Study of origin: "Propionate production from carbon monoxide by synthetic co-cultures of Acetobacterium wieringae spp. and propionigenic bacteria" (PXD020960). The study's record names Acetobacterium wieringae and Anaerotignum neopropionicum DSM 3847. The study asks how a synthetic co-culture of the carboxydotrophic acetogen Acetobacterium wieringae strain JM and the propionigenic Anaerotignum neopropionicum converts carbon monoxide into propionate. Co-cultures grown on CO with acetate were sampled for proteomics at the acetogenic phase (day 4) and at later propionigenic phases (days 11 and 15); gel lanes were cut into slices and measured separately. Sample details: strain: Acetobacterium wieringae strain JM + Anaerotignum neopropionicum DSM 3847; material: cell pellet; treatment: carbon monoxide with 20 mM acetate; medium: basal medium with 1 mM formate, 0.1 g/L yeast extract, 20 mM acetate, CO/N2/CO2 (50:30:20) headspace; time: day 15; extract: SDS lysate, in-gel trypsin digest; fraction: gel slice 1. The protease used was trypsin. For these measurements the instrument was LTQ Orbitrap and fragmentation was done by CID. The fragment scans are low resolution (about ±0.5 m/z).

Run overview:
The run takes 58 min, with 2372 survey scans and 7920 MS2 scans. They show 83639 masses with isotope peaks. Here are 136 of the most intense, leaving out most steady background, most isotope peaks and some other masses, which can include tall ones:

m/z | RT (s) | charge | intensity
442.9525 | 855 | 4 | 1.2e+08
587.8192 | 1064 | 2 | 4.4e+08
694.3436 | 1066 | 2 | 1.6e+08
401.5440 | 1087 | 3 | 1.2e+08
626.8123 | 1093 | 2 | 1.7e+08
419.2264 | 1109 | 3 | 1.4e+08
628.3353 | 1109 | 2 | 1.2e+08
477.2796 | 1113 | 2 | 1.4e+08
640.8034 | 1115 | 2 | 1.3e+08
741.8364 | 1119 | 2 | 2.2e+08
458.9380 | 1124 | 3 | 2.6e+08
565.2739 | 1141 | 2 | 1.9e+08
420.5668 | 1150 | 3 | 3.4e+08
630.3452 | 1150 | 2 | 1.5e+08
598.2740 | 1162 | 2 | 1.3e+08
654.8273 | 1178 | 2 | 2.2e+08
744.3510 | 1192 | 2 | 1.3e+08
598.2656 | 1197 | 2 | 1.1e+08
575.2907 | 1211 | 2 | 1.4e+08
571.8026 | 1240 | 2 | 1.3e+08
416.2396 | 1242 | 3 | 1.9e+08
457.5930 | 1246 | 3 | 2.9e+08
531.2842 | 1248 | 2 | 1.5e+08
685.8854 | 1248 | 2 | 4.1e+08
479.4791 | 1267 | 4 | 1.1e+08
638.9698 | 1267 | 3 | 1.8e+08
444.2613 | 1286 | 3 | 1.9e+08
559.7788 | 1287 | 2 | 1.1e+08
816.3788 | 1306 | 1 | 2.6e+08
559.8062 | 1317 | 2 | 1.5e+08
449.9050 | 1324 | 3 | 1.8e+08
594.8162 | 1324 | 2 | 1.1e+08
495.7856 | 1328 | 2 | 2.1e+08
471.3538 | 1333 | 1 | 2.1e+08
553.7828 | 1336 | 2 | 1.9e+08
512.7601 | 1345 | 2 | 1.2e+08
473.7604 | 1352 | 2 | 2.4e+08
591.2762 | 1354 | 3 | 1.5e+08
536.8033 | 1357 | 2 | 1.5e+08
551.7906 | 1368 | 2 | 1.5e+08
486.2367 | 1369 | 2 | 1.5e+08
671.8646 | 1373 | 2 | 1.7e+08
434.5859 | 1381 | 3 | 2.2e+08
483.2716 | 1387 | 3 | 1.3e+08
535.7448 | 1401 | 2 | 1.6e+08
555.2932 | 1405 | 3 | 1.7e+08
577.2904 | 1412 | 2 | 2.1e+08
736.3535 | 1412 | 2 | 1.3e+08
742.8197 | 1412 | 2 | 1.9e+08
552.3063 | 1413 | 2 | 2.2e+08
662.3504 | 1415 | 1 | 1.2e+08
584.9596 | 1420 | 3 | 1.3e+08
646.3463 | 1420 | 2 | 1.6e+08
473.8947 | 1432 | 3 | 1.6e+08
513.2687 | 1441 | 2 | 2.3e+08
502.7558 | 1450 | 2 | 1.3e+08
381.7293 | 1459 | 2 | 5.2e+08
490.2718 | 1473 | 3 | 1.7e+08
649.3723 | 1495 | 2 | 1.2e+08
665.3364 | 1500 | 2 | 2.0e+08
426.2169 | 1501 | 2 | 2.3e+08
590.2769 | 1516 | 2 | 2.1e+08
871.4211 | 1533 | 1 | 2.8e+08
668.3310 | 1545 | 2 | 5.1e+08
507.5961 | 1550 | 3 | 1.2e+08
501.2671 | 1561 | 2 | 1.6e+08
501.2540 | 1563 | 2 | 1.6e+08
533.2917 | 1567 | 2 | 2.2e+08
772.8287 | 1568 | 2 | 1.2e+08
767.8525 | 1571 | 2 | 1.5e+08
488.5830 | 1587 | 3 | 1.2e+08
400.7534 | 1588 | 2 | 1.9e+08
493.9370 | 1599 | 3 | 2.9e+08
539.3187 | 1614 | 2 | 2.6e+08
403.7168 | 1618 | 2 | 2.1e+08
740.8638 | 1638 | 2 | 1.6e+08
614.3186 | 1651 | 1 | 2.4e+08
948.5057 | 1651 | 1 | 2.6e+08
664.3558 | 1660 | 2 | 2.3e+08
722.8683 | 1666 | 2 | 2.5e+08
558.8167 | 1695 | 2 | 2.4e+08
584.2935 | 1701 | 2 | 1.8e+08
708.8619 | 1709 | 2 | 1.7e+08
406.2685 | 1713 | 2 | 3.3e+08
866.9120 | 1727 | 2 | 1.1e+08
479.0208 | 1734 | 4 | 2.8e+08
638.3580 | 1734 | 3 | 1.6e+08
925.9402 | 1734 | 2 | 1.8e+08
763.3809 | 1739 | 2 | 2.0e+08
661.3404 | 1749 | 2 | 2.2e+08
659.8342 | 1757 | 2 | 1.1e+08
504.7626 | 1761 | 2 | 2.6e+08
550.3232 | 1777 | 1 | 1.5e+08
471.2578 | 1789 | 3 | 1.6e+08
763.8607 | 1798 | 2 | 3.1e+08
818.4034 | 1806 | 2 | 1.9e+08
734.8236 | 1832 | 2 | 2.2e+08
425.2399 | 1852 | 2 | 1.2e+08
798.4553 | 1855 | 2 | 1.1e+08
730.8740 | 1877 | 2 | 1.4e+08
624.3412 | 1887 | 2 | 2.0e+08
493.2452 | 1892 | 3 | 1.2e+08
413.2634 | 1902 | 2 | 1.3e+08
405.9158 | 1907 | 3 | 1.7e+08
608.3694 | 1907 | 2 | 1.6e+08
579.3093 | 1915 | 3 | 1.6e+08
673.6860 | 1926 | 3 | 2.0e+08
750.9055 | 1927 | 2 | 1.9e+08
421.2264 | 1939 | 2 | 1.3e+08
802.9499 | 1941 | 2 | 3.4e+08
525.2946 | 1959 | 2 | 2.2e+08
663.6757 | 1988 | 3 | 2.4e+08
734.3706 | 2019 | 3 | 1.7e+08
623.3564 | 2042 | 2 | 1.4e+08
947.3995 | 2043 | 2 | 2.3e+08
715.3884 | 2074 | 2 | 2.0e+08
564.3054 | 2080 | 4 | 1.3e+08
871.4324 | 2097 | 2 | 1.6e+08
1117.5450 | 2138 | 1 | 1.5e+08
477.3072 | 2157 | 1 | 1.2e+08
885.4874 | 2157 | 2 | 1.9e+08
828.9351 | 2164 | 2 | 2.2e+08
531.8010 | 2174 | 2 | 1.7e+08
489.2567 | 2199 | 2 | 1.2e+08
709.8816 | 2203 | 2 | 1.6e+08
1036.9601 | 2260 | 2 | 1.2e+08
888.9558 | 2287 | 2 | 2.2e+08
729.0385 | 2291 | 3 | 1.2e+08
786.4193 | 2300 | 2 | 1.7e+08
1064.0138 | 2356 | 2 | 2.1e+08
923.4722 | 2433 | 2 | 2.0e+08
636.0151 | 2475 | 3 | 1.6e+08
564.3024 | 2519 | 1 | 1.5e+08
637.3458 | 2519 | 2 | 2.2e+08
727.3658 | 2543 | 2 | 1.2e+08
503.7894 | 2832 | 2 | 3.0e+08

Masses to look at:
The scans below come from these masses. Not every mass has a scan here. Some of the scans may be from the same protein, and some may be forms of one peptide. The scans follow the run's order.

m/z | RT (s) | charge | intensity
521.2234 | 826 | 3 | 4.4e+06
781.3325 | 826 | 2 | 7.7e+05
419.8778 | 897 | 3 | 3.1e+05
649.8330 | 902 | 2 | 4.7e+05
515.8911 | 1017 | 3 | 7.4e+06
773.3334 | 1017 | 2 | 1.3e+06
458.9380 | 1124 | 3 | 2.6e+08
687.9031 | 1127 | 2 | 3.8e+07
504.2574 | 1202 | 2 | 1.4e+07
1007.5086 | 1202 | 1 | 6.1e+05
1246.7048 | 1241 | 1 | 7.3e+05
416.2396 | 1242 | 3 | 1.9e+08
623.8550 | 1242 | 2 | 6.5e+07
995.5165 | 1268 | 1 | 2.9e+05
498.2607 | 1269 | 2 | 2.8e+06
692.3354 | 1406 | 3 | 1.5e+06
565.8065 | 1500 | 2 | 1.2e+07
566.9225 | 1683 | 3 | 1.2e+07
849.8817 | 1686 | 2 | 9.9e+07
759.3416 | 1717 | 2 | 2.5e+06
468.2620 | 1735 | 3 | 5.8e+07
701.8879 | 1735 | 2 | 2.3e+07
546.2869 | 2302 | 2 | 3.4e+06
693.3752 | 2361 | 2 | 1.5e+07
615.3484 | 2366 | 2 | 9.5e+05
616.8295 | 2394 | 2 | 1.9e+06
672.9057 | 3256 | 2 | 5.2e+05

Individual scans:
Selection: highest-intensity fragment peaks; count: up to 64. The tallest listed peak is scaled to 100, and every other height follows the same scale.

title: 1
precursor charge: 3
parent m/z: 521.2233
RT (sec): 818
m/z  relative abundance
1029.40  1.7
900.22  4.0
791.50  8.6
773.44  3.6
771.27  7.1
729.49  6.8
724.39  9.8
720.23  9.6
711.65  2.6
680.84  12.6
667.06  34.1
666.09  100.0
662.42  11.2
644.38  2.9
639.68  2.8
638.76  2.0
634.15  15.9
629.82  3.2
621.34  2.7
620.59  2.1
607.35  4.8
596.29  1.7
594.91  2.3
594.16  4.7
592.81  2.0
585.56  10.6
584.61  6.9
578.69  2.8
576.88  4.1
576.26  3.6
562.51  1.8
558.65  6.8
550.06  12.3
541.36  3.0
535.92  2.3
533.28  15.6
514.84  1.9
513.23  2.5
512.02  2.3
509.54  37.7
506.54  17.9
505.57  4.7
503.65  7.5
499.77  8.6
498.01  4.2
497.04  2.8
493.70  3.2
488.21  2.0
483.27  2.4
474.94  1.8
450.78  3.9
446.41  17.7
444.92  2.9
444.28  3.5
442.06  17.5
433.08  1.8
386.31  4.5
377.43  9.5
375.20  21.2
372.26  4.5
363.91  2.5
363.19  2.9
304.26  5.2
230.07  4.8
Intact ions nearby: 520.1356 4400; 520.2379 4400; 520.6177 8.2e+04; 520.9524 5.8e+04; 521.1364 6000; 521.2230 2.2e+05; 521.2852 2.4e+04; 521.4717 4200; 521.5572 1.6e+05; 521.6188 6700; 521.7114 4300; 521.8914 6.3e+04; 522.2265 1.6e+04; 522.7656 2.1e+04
Explained peaks: y2 +ER (304.26); y3 +A (375.20); y4 +A (446.41); y5 +S (533.28); y6 +E (662.42); y7 +E (791.50); y11++ (607.35); y12++ +M[Oxidation] (680.84); y13++ +S (724.39); b7 (771.27); b7++ (386.31); b8++ +E (450.78); b9 +E (1029.40); b12++ +SAA (629.82); y6-H2O (644.38); b7-H2O++ (377.43); b8-H2O++ (442.06); b9-H2O++ (506.54); b11-H2O++ (585.56); y10++ or b10-H2O++ (550.06)
Interpretation: NSM[Oxidation]DHGIEESAAER (99%)

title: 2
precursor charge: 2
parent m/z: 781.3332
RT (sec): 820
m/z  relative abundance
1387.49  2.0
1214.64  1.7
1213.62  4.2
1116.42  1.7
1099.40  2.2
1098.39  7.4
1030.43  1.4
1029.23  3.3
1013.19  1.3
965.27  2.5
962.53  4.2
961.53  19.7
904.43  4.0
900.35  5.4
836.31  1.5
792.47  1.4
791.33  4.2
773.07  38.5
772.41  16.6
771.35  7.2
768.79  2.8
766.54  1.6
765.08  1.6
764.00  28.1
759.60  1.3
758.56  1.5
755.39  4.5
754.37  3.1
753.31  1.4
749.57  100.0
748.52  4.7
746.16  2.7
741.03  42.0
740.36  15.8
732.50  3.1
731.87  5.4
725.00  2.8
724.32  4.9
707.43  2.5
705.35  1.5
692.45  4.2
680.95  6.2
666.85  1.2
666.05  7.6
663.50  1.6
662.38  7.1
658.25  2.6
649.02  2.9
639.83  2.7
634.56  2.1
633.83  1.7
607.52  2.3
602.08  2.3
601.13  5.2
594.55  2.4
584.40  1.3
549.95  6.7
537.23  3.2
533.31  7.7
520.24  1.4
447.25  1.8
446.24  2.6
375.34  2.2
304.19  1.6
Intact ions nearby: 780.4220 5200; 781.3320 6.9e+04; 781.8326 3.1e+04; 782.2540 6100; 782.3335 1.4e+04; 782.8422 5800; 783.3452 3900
Same neutral mass as scan 1, in a different charge state and at about the same time. Shared peaks include that scan's y2, y3, y5, y6, y7, y11++, y12++ and y13++.
Explained peaks: y2 +ER (304.19); y3 +A (375.34); y5 +SA (533.31); y6 +E (662.38); y7 +E (791.33); y8 +I (904.43); y9 +G (961.53); y11 +DH (1213.62); y11++ (607.52); y12++ +M[Oxidation] (680.95); y13++ +S (724.32); b5 (601.13); b6 +G (658.25); b7 +I (771.35); b8 +E (900.35); b10 +ES (1116.42); b7-H2O (753.31); b7-NH3 (754.37); b10-H2O (1098.39); precursor-H2O++ (772.41); b5 M+1 (602.08); y6 M+1 (663.50); y7 M+1 (792.47); y9 M+1 (962.53); y11 M+1 (1214.64)
Interpretation: NSM[Oxidation]DHGIEESAAER (99%)

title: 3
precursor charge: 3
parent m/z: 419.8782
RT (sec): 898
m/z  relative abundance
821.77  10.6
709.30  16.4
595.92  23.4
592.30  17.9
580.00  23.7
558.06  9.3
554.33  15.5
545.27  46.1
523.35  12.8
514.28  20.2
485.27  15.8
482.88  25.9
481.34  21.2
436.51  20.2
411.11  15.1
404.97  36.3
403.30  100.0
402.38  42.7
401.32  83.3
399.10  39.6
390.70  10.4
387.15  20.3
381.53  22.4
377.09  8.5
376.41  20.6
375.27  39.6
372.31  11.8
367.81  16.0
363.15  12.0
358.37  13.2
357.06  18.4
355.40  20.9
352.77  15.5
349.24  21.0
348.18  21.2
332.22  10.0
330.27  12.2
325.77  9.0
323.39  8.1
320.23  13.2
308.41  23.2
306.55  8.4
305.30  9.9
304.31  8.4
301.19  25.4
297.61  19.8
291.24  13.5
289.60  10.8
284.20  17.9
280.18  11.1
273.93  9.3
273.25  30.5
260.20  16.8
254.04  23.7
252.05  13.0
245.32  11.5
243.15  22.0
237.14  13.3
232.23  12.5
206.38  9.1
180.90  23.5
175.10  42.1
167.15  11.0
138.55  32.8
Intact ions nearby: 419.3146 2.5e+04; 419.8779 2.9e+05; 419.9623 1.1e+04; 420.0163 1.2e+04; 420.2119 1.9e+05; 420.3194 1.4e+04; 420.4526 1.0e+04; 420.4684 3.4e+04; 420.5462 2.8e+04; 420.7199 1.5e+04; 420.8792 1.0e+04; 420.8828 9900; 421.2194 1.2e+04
Explained peaks: no assignments
Interpretation: unassigned

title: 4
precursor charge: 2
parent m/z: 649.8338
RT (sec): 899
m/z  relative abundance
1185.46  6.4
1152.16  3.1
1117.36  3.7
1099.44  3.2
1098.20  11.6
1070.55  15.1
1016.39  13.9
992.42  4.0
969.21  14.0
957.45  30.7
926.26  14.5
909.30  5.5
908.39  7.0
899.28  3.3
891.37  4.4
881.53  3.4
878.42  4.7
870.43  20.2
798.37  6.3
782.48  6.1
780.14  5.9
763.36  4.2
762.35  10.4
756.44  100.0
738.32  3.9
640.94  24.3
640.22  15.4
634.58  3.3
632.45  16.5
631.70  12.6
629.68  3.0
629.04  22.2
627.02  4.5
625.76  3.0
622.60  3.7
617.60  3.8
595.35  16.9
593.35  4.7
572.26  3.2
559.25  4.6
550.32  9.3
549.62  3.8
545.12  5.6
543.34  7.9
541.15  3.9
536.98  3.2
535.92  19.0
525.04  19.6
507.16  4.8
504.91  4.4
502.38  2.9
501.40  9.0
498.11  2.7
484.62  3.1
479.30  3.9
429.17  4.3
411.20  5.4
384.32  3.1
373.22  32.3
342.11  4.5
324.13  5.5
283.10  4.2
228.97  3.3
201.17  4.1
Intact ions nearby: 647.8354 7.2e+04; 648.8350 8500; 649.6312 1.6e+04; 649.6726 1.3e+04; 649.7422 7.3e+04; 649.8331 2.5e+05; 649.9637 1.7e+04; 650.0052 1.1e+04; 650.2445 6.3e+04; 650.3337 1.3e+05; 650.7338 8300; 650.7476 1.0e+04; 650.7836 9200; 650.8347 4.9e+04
Explained peaks: y3 +PEK (373.22); y4 +Q (501.40); y5 +A (572.26); y7 +PS (756.44); y8 +N (870.43); y9 +S (957.45); y9++ (479.30); y10 +I (1070.55); y10++ (535.92); b3 +EVI (342.11); b4 +S (429.17); b5 +N (543.34); b6 +P (640.22); b8 +SA (798.37); y7-H2O (738.32); b3-H2O (324.13); b4-H2O (411.20); b9-H2O (908.39); a2 (201.17); precursor-H2O++ (640.94); y4 M+1 (502.38)
Interpretation: EVISNPSAQPEK (99%)

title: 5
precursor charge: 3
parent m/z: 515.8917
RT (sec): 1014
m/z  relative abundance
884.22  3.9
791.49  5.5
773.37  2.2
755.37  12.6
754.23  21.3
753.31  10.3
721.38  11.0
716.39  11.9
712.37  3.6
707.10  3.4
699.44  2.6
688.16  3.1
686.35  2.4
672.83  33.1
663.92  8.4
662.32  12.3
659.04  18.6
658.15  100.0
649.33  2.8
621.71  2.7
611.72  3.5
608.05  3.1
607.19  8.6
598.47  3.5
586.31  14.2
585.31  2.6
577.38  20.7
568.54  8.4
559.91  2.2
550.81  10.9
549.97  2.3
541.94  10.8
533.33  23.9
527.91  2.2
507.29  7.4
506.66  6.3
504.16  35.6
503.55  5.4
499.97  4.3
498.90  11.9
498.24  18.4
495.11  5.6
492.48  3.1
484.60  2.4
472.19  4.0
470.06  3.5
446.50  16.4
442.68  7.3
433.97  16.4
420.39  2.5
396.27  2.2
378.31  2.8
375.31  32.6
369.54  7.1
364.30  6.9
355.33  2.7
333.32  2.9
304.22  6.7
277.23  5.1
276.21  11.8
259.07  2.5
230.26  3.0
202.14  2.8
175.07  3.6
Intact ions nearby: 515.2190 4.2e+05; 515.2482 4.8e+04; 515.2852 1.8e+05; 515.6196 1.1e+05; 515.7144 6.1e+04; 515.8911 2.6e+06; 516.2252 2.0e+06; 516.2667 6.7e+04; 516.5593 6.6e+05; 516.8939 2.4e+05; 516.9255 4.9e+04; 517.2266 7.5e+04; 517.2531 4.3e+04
Against scan 1, the neutral mass is about 15.99 Da lighter. The peaks in common include scan 1's y2, y3, y5, y6, y7 and y11++. Moved by the same mass, divided by the ion's charge: scan 1's b7++ to 378.31, y12++ to 672.83, y13++ to 716.39.
Explained peaks: y2 +ER (304.22); y3 +A (375.31); y5 +SA (533.33); y6 +E (662.32); y7 +E (791.49); y7++ (396.27); y10++ +HGI (549.97); y11++ +D (607.19); y12++ +M (672.83); y13++ +S (716.39); b2 +NS (202.14); b3 +M (333.32); b5 +DH (585.31); b7++ +GI (378.31); b9++ +EE (507.29); b10++ +S (550.81); b11++ +A (586.31); b13++ +AE (686.35); y7-H2O (773.37); y12-H2O++ (663.92); b8-H2O++ (433.97); b9-H2O++ (498.24); b10-H2O++ (541.94); b11-H2O++ (577.38)
Interpretation: NSMDHGIEESAAER (99%)

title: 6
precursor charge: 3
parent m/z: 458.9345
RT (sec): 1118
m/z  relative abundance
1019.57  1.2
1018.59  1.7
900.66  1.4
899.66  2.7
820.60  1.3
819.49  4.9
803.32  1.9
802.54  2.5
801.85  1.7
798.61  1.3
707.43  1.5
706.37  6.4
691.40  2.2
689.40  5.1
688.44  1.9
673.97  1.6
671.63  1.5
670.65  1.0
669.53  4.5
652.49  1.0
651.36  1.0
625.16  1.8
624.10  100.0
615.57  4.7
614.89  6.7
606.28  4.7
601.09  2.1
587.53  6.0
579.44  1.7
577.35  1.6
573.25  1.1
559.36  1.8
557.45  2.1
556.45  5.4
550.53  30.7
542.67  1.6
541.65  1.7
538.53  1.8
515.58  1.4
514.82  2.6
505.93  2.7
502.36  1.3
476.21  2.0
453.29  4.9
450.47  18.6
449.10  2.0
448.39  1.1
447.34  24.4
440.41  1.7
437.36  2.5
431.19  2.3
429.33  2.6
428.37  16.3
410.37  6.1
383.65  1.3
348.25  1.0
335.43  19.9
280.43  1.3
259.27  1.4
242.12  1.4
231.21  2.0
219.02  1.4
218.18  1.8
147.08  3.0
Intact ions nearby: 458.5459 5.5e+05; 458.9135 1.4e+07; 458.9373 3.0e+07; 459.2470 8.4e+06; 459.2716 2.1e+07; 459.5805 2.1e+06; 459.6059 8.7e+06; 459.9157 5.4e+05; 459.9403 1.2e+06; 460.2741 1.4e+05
Explained peaks: y1 +K (147.08); y4 +PIA (428.37); y5 +K (556.45); y6 +I (669.53); y6++ (335.43); y8 +TE (899.66); y8++ (450.47); y9++ +E (514.82); y10++ +A (550.53); y11++ +F (624.10); b4 (476.21); b6 +TE (706.37); b7 +I (819.49); y9-H2O++ (505.93); b6-NH3 (689.40); b7-NH3 (802.54); y4 M+1 (429.33); y5 M+1 (557.45); y6 M+1 (670.65); b6 M+1 (707.43); b7 M+1 (820.60); y8 M+1 (900.66)
Interpretation: KFAETEIKPIAK (90%)

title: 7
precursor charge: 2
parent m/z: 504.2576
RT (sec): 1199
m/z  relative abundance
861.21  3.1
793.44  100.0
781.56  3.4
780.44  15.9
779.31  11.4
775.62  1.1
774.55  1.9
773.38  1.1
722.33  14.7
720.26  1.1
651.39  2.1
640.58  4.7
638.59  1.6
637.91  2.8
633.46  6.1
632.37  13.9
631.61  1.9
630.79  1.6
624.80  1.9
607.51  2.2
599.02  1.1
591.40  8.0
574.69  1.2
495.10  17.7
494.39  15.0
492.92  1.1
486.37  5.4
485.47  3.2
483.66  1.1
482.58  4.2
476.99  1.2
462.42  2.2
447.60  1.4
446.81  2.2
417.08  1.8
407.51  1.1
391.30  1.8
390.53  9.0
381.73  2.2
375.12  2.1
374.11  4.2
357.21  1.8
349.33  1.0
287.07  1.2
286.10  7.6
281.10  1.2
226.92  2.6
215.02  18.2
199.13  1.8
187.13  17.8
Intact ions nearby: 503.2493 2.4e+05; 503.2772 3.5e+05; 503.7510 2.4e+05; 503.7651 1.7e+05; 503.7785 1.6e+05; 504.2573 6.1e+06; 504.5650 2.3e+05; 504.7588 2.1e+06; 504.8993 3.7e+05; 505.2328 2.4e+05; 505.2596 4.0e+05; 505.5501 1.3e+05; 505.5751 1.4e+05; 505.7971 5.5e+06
Explained peaks: y4 (462.42); y5 +E (591.40); y6 +M (722.33); y7 +A (793.44); b2 +TL (215.02); b3 +A (286.10); b8 (861.21); a2 (187.13); precursor-H2O++ (495.10)
Interpretation: TLAMEEVSK (99%)

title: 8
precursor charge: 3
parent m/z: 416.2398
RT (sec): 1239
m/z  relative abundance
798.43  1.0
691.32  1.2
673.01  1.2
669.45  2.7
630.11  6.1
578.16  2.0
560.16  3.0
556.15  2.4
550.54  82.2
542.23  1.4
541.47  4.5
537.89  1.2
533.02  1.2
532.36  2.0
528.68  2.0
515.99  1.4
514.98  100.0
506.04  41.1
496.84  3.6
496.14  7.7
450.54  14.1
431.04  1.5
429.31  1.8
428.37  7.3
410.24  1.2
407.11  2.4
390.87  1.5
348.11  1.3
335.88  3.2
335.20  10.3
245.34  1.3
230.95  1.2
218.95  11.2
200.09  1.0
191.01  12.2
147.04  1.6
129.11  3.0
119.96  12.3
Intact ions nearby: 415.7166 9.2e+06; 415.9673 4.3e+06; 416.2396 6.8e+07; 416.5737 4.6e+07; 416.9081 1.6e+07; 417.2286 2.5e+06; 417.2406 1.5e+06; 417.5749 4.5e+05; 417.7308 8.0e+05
Relative to scan 6, the neutral mass is about 128.08 Da lighter. Shared peaks include scan 6's y4, y5, y6, y6++, y8++, y9++ and y10++.
Explained peaks: y4 (428.37); y5 +K (556.15); y6 +I (669.45); y6++ (335.20); y8++ +TE (450.54); y9++ +E (514.98); y10++ +A (550.54); b2 +FA (218.95); y1-H2O (129.11); b5-H2O (560.16); a2 (191.01); Imm-F (119.96); y4 M+1 (429.31)
Interpretation: FAETEIKPIAK (99%)

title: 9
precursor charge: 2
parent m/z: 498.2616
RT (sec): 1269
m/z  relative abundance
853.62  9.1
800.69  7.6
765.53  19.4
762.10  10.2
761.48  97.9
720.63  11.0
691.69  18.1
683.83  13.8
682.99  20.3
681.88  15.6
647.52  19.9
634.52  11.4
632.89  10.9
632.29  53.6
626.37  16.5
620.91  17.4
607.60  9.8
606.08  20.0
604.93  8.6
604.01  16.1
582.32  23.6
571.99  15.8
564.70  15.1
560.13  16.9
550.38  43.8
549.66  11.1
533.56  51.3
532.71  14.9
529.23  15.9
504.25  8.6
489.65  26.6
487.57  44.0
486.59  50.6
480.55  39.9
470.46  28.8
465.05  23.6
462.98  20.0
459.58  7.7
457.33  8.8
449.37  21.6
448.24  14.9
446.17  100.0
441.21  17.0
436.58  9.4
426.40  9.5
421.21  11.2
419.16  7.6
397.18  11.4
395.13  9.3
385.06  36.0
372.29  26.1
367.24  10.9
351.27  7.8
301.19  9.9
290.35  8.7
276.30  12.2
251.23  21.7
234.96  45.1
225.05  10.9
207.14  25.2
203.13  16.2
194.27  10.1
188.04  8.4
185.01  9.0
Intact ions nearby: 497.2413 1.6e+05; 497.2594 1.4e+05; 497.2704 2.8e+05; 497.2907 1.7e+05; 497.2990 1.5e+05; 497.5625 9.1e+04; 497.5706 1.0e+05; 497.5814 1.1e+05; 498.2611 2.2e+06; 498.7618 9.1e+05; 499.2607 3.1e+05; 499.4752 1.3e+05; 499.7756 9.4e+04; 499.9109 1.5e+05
Explained peaks: y4 (446.17); y5 +S (533.56); y6 +V (632.29); y7 +E (761.48); b2 +AY (234.96); b5 +EVS (550.38); a2 (207.14); b4 or y8++ (462.98)
Interpretation: AYEVSGLTR (99%)

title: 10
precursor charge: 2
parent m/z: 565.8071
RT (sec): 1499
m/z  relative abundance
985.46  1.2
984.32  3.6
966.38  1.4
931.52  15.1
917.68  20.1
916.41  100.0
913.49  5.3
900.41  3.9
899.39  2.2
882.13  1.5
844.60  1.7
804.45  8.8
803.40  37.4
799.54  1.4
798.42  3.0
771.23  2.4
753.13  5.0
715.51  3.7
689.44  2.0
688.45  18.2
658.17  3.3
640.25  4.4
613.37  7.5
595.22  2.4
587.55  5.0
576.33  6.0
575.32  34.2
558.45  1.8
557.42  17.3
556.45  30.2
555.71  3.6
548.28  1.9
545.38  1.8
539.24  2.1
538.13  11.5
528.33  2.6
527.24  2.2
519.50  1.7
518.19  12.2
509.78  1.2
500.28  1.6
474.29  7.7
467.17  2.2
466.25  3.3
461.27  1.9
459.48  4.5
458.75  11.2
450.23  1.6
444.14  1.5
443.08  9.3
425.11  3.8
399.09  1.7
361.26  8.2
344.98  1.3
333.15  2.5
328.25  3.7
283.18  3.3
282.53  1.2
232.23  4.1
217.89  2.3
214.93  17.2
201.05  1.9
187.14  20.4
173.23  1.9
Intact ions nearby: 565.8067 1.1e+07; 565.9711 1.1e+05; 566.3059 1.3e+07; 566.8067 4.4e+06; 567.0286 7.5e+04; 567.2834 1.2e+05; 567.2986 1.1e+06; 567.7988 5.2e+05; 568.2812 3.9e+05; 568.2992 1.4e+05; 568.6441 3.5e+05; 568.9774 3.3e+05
Explained peaks: y3 +DAK (333.15); y5 +GQ (518.19); y6 +G (575.32); y7 +I (688.45); y8 +D (803.40); y9 +I (916.41); y9++ (458.75); b2 +TI (214.93); b3 +I (328.25); b4 +D (443.08); b5 +I (556.45); b6 +G (613.37); b8 +GQ (798.42); b9 +D (913.49); b10 +A (984.32); y9-NH3 (899.39); b4-H2O (425.11); b6-H2O (595.22); a2 (187.14); a5 (528.33); y6 M+1 (576.33); y7 M+1 (689.44); b8 M+1 (799.54); y8 M+1 (804.45); b10 M+1 (985.46)
Interpretation: TIIDIGGQDAK (99%)

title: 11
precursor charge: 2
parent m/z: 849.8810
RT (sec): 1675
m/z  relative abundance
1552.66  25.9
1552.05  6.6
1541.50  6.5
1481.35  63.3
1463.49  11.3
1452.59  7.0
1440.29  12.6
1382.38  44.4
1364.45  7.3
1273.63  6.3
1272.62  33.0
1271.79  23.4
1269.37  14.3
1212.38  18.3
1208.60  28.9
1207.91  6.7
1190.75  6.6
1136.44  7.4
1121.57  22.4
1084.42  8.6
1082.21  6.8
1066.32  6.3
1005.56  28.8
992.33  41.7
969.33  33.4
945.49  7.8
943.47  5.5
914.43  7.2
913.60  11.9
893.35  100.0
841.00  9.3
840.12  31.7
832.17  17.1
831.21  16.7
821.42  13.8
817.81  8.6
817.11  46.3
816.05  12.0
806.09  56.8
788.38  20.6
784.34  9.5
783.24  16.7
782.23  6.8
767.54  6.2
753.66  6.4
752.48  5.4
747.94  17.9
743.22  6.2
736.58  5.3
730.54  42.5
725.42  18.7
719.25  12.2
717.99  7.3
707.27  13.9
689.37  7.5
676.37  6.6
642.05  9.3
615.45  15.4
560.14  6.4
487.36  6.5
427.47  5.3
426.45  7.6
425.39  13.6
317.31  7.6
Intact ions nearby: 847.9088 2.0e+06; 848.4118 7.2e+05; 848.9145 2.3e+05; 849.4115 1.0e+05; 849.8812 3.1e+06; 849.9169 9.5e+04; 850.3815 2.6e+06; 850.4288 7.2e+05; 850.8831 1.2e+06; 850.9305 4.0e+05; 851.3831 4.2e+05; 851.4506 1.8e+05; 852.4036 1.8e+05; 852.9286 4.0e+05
Explained peaks: y3 +VAK (317.31); y5 +GL (487.36); y6 +Q (615.45); y7 +D (730.54); y8 +Y (893.35); y9 +V (992.33); y10 +E (1121.57); y11 +S (1208.60); y13 +DE (1452.59); b6 (707.27); b7 +V (806.09); b8 +Y (969.33); b9 +D (1084.42); b10 +Q (1212.38); b11 +G (1269.37); b12 +L (1382.38); b13 +V (1481.35); b14 +A (1552.66); y11-H2O (1190.75); y13-H2O++ (717.99); b5-H2O (560.14); b6-H2O (689.37); b7-H2O (788.38); b9-H2O (1066.32); b12-H2O (1364.45); b13-H2O (1463.49)
Interpretation: DMDESEVYDQGLVAK (99%)

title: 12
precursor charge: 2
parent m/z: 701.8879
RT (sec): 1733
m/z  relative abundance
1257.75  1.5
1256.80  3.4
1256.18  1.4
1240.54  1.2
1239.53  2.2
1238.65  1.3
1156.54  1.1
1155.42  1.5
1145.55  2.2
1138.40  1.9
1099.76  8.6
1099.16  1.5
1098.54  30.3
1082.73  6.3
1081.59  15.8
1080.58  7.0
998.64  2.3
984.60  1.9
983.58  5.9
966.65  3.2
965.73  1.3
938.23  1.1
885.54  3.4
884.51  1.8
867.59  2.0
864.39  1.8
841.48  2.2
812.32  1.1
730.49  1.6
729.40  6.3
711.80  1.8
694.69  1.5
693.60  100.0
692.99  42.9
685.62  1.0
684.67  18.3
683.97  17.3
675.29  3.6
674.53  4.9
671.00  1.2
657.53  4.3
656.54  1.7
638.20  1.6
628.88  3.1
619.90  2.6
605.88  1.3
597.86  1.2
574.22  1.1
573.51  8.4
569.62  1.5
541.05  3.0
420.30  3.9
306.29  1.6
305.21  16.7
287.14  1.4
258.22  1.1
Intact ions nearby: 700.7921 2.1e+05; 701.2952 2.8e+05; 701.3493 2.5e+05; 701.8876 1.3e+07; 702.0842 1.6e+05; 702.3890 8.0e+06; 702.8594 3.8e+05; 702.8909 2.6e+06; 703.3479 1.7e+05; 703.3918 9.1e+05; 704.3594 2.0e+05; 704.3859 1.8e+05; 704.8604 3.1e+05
Explained peaks: y3 +GTK (305.21); y4 +D (420.30); y7 +PLV (729.40); y8 +R (885.54); y9 +L (998.64); y10 +F (1145.55); y10++ (573.51); b5 (674.53); b8 +PLV (983.58); b9 +D (1098.54); b5-NH3 (657.53); b8-NH3 (966.65); b9-H2O (1080.58); b9-NH3 (1081.59); b11-NH3 (1239.53); precursor-H2O++ (692.99); y7 M+1 (730.49); b8 M+1 (984.60); b9-NH3 M+1 (1082.73); b11-NH3 M+1 (1240.54)
Interpretation: QEFLRPLVDGTK (99%)

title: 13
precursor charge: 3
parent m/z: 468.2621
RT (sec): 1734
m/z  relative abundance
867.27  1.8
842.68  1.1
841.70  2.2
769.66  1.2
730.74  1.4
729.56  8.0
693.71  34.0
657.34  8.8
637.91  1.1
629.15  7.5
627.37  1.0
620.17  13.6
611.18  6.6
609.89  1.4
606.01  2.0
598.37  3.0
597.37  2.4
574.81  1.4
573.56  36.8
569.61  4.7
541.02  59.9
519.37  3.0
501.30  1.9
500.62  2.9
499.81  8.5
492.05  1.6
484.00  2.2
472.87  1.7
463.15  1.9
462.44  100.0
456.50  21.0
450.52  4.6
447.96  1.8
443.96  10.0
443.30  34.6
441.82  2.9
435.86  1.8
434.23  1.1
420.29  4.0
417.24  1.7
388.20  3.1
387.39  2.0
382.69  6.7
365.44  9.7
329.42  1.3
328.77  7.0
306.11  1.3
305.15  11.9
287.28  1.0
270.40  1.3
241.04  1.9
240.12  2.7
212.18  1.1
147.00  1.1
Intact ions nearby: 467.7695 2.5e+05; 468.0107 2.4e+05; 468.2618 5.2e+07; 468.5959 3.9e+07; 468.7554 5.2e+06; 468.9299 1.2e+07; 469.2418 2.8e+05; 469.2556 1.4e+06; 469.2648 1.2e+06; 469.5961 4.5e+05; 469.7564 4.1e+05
The same neutral mass as scan 12, in a different charge state and at about the same time. The peaks in common include that scan's y3, y4, y7 and y10++.
Explained peaks: y3 +GTK (305.15); y4 +D (420.29); y5 +V (519.37); y7 +PL (729.56); y7++ (365.44); y9++ +LR (499.81); y10++ +F (573.56); y10+++ (382.69); b2-H2O (240.12); b3-NH3 (388.20); b5-NH3 (657.34); b9-H2O++ (541.02); b10-H2O++ (569.61); b11-H2O++ (620.17); precursor-H2O+++ (462.44); y7 M+1 (730.74)
Interpretation: QEFLRPLVDGTK (99%)

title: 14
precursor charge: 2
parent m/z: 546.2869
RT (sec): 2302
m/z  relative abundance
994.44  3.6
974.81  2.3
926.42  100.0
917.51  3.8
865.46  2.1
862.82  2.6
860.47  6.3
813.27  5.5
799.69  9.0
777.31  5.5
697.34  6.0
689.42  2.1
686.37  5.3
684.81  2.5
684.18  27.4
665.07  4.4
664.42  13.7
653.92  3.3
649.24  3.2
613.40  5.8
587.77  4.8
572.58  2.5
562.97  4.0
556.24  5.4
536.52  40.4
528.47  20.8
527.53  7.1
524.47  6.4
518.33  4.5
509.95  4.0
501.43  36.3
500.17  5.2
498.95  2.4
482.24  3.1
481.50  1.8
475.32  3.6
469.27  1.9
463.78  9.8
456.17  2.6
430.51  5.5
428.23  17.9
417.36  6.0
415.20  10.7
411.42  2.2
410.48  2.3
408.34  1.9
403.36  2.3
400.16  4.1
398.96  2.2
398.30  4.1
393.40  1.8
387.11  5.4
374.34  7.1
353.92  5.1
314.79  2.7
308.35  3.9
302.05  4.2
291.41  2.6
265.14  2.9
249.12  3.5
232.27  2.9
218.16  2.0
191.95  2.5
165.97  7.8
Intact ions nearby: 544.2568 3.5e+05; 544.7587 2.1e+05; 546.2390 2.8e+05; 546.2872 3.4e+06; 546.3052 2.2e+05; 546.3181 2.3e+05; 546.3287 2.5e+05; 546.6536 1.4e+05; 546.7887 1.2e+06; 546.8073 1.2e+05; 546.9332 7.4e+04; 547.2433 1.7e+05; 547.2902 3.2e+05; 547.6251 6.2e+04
Explained peaks: y1 +F (165.97); y5 (664.42); y6 +L (777.31); b4 (428.23); b5 +Q (556.24); b6 +Q (684.18); b7 +E (813.27); b8 +L (926.42)
Interpretation: SQVLQQELF (90%)

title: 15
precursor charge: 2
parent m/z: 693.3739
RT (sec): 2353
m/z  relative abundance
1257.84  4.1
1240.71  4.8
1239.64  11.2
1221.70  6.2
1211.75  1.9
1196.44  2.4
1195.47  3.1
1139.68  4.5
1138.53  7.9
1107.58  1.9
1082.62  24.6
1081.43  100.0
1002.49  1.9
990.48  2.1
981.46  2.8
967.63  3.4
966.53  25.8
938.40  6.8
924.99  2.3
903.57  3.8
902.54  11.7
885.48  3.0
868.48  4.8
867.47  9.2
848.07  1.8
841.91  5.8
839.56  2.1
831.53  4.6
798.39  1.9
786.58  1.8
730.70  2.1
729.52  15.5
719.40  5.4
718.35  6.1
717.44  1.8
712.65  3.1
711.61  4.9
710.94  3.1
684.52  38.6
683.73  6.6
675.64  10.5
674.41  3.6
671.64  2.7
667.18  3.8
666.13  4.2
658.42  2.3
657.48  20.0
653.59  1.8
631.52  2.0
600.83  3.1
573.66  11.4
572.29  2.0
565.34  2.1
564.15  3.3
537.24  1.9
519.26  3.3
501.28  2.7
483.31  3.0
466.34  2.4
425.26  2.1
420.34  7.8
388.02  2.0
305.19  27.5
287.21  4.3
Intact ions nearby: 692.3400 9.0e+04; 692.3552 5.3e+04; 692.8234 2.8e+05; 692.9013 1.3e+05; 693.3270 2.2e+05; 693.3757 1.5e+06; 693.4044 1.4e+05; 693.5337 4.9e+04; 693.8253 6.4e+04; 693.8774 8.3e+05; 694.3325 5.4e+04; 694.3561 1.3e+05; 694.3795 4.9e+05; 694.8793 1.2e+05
Compared with scan 12, this peptide measures about 17.03 Da lighter. Recurring here: that scan's y3, y4, y7, y8 and y10++. Moved by the same mass: scan 12's b5 to 657.48, b8 to 966.53, b9 to 1081.43.
Explained peaks: y3 +GTK (305.19); y4 +D (420.34); y5 +V (519.26); y7 +PL (729.52); y8 +R (885.48); y10++ +FL (573.66); b5 (657.48); b7 +PL (867.47); b8 +V (966.53); b9 +D (1081.43); b10 +G (1138.53); b11 +T (1239.64); y3-H2O (287.21); b4-H2O (483.31); b11-H2O (1221.70); precursor-H2O++ (684.52); b5 M+1 (658.42); y7 M+1 (730.70); b8 M+1 (967.63); b9 M+1 (1082.62); b10 M+1 (1139.68); b11 M+1 (1240.71)
Interpretation: [Gln->pyro-Glu]-QEFLRPLVDGTK (99%)

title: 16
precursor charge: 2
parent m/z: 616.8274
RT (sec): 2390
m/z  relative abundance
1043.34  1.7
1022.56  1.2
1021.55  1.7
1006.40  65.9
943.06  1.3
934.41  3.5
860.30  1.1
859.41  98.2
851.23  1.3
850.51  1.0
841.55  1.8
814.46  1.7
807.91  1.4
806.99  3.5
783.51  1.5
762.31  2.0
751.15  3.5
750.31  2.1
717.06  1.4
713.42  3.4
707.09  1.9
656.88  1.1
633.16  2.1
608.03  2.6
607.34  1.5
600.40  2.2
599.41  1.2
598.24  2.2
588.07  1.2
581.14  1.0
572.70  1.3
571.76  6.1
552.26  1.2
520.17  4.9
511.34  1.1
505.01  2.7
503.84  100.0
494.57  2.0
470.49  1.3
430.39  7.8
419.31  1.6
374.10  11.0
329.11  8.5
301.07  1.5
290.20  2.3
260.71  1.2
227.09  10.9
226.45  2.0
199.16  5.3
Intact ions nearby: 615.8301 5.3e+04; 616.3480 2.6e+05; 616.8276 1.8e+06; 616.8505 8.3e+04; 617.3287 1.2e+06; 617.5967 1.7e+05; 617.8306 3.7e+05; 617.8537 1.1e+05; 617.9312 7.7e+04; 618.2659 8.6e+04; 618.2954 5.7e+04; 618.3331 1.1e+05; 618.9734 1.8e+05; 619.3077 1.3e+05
Explained peaks: y2 +DR (290.20); y4 +TE (520.17); y5 +L (633.16); y7 +PE (859.41); y7++ (430.39); y8 +F (1006.40); y8++ (503.84); b2 +LI (227.09); b3 +F (374.10); b5 +PE (600.40); b6 +L (713.42); b7 +T (814.46); a2 (199.16); y7 M+1 (860.30)
Interpretation: LIFPELTEDR (99%)

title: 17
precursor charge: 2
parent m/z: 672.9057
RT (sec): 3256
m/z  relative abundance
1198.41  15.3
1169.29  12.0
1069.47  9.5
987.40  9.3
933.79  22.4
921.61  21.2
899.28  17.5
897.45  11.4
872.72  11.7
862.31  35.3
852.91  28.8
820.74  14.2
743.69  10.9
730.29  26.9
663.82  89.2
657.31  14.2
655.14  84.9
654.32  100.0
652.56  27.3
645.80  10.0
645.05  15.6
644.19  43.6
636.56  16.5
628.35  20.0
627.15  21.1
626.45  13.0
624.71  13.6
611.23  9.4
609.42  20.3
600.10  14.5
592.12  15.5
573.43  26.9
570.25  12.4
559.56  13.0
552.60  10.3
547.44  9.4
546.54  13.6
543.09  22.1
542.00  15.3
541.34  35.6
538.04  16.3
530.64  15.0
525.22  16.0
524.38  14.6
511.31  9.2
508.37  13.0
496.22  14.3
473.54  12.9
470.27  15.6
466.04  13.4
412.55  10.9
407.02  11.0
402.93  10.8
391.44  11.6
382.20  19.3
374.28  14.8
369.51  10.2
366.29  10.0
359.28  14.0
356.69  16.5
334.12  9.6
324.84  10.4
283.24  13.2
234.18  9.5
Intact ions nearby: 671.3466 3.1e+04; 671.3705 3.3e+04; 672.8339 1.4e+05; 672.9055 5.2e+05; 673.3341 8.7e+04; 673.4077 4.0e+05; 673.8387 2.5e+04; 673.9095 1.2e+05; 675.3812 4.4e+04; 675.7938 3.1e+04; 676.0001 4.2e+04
Explained peaks: no assignments
Interpretation: unknown

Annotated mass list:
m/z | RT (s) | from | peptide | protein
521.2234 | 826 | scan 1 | NSM[Oxidation]DHGIEESAAER | Chemotaxis protein CheA (A0A136WC50)
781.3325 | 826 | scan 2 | NSM[Oxidation]DHGIEESAAER | Chemotaxis protein CheA (A0A136WC50)
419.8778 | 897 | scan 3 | unassigned | -
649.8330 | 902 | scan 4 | EVISNPSAQPEK | Chemotaxis protein CheA (A0A136WC50)
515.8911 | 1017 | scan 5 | NSMDHGIEESAAER | Chemotaxis protein CheA (A0A136WC50)
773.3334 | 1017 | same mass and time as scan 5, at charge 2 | NSMDHGIEESAAER | Chemotaxis protein CheA (A0A136WC50)
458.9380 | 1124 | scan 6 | KFAETEIKPIAK | Acyl-CoA dehydrogenase (A0A136WBL6)
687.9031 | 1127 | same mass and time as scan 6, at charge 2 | KFAETEIKPIAK | Acyl-CoA dehydrogenase (A0A136WBL6)
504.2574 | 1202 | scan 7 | TLAMEEVSK | Acyl-CoA dehydrogenase (A0A136WBL6)
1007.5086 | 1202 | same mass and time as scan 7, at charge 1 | TLAMEEVSK | Acyl-CoA dehydrogenase (A0A136WBL6)
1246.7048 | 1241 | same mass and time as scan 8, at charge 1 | FAETEIKPIAK | Acyl-CoA dehydrogenase (A0A136WBL6)
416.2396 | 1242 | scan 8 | FAETEIKPIAK | Acyl-CoA dehydrogenase (A0A136WBL6)
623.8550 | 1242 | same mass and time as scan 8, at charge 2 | FAETEIKPIAK | Acyl-CoA dehydrogenase (A0A136WBL6)
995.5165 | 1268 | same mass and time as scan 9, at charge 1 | AYEVSGLTR | fldI
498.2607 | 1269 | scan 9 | AYEVSGLTR | fldI
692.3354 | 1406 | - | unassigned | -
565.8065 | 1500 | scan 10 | TIIDIGGQDAK | fldI
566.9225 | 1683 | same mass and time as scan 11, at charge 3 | DMDESEVYDQGLVAK | Acyl-CoA dehydrogenase (A0A136WBL6)
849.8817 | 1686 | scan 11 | DMDESEVYDQGLVAK | Acyl-CoA dehydrogenase (A0A136WBL6)
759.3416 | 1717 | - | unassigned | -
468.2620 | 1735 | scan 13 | QEFLRPLVDGTK | Acyl-CoA dehydrogenase (A0A136WBL6)
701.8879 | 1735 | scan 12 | QEFLRPLVDGTK | Acyl-CoA dehydrogenase (A0A136WBL6)
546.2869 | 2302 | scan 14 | SQVLQQELF | Acyl-CoA dehydrogenase (A0A136WBL6)
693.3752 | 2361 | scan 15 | [Gln->pyro-Glu]-QEFLRPLVDGTK | Acyl-CoA dehydrogenase (A0A136WBL6)
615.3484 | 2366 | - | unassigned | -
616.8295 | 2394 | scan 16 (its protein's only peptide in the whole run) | LIFPELTEDR | frr (rests on one peptide)
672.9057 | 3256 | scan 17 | unassigned | -

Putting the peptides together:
- Scans 1, 2, 4 and 5: 2 peptides of Chemotaxis protein CheA (cheA_1, A0A136WC50, Anaerotignum neopropionicum). These scans cover residues 256-267 and 420-433 of its 695 residues.
- Scans 6, 7, 8, 11, 12, 13, 14 and 15: 6 peptides of Acyl-CoA dehydrogenase (acdA_1, A0A136WBL6, Anaerotignum neopropionicum). These scans cover residues 8-16, 18-44, 70-78 and 108-119 of its 379 residues.
- Scans 9 and 10: 2 peptides of R-phenyllactate dehydratase activator (fldI, A0A136WE49, Anaerotignum neopropionicum). These scans cover residues 46-54 and 96-106 of its 259 residues.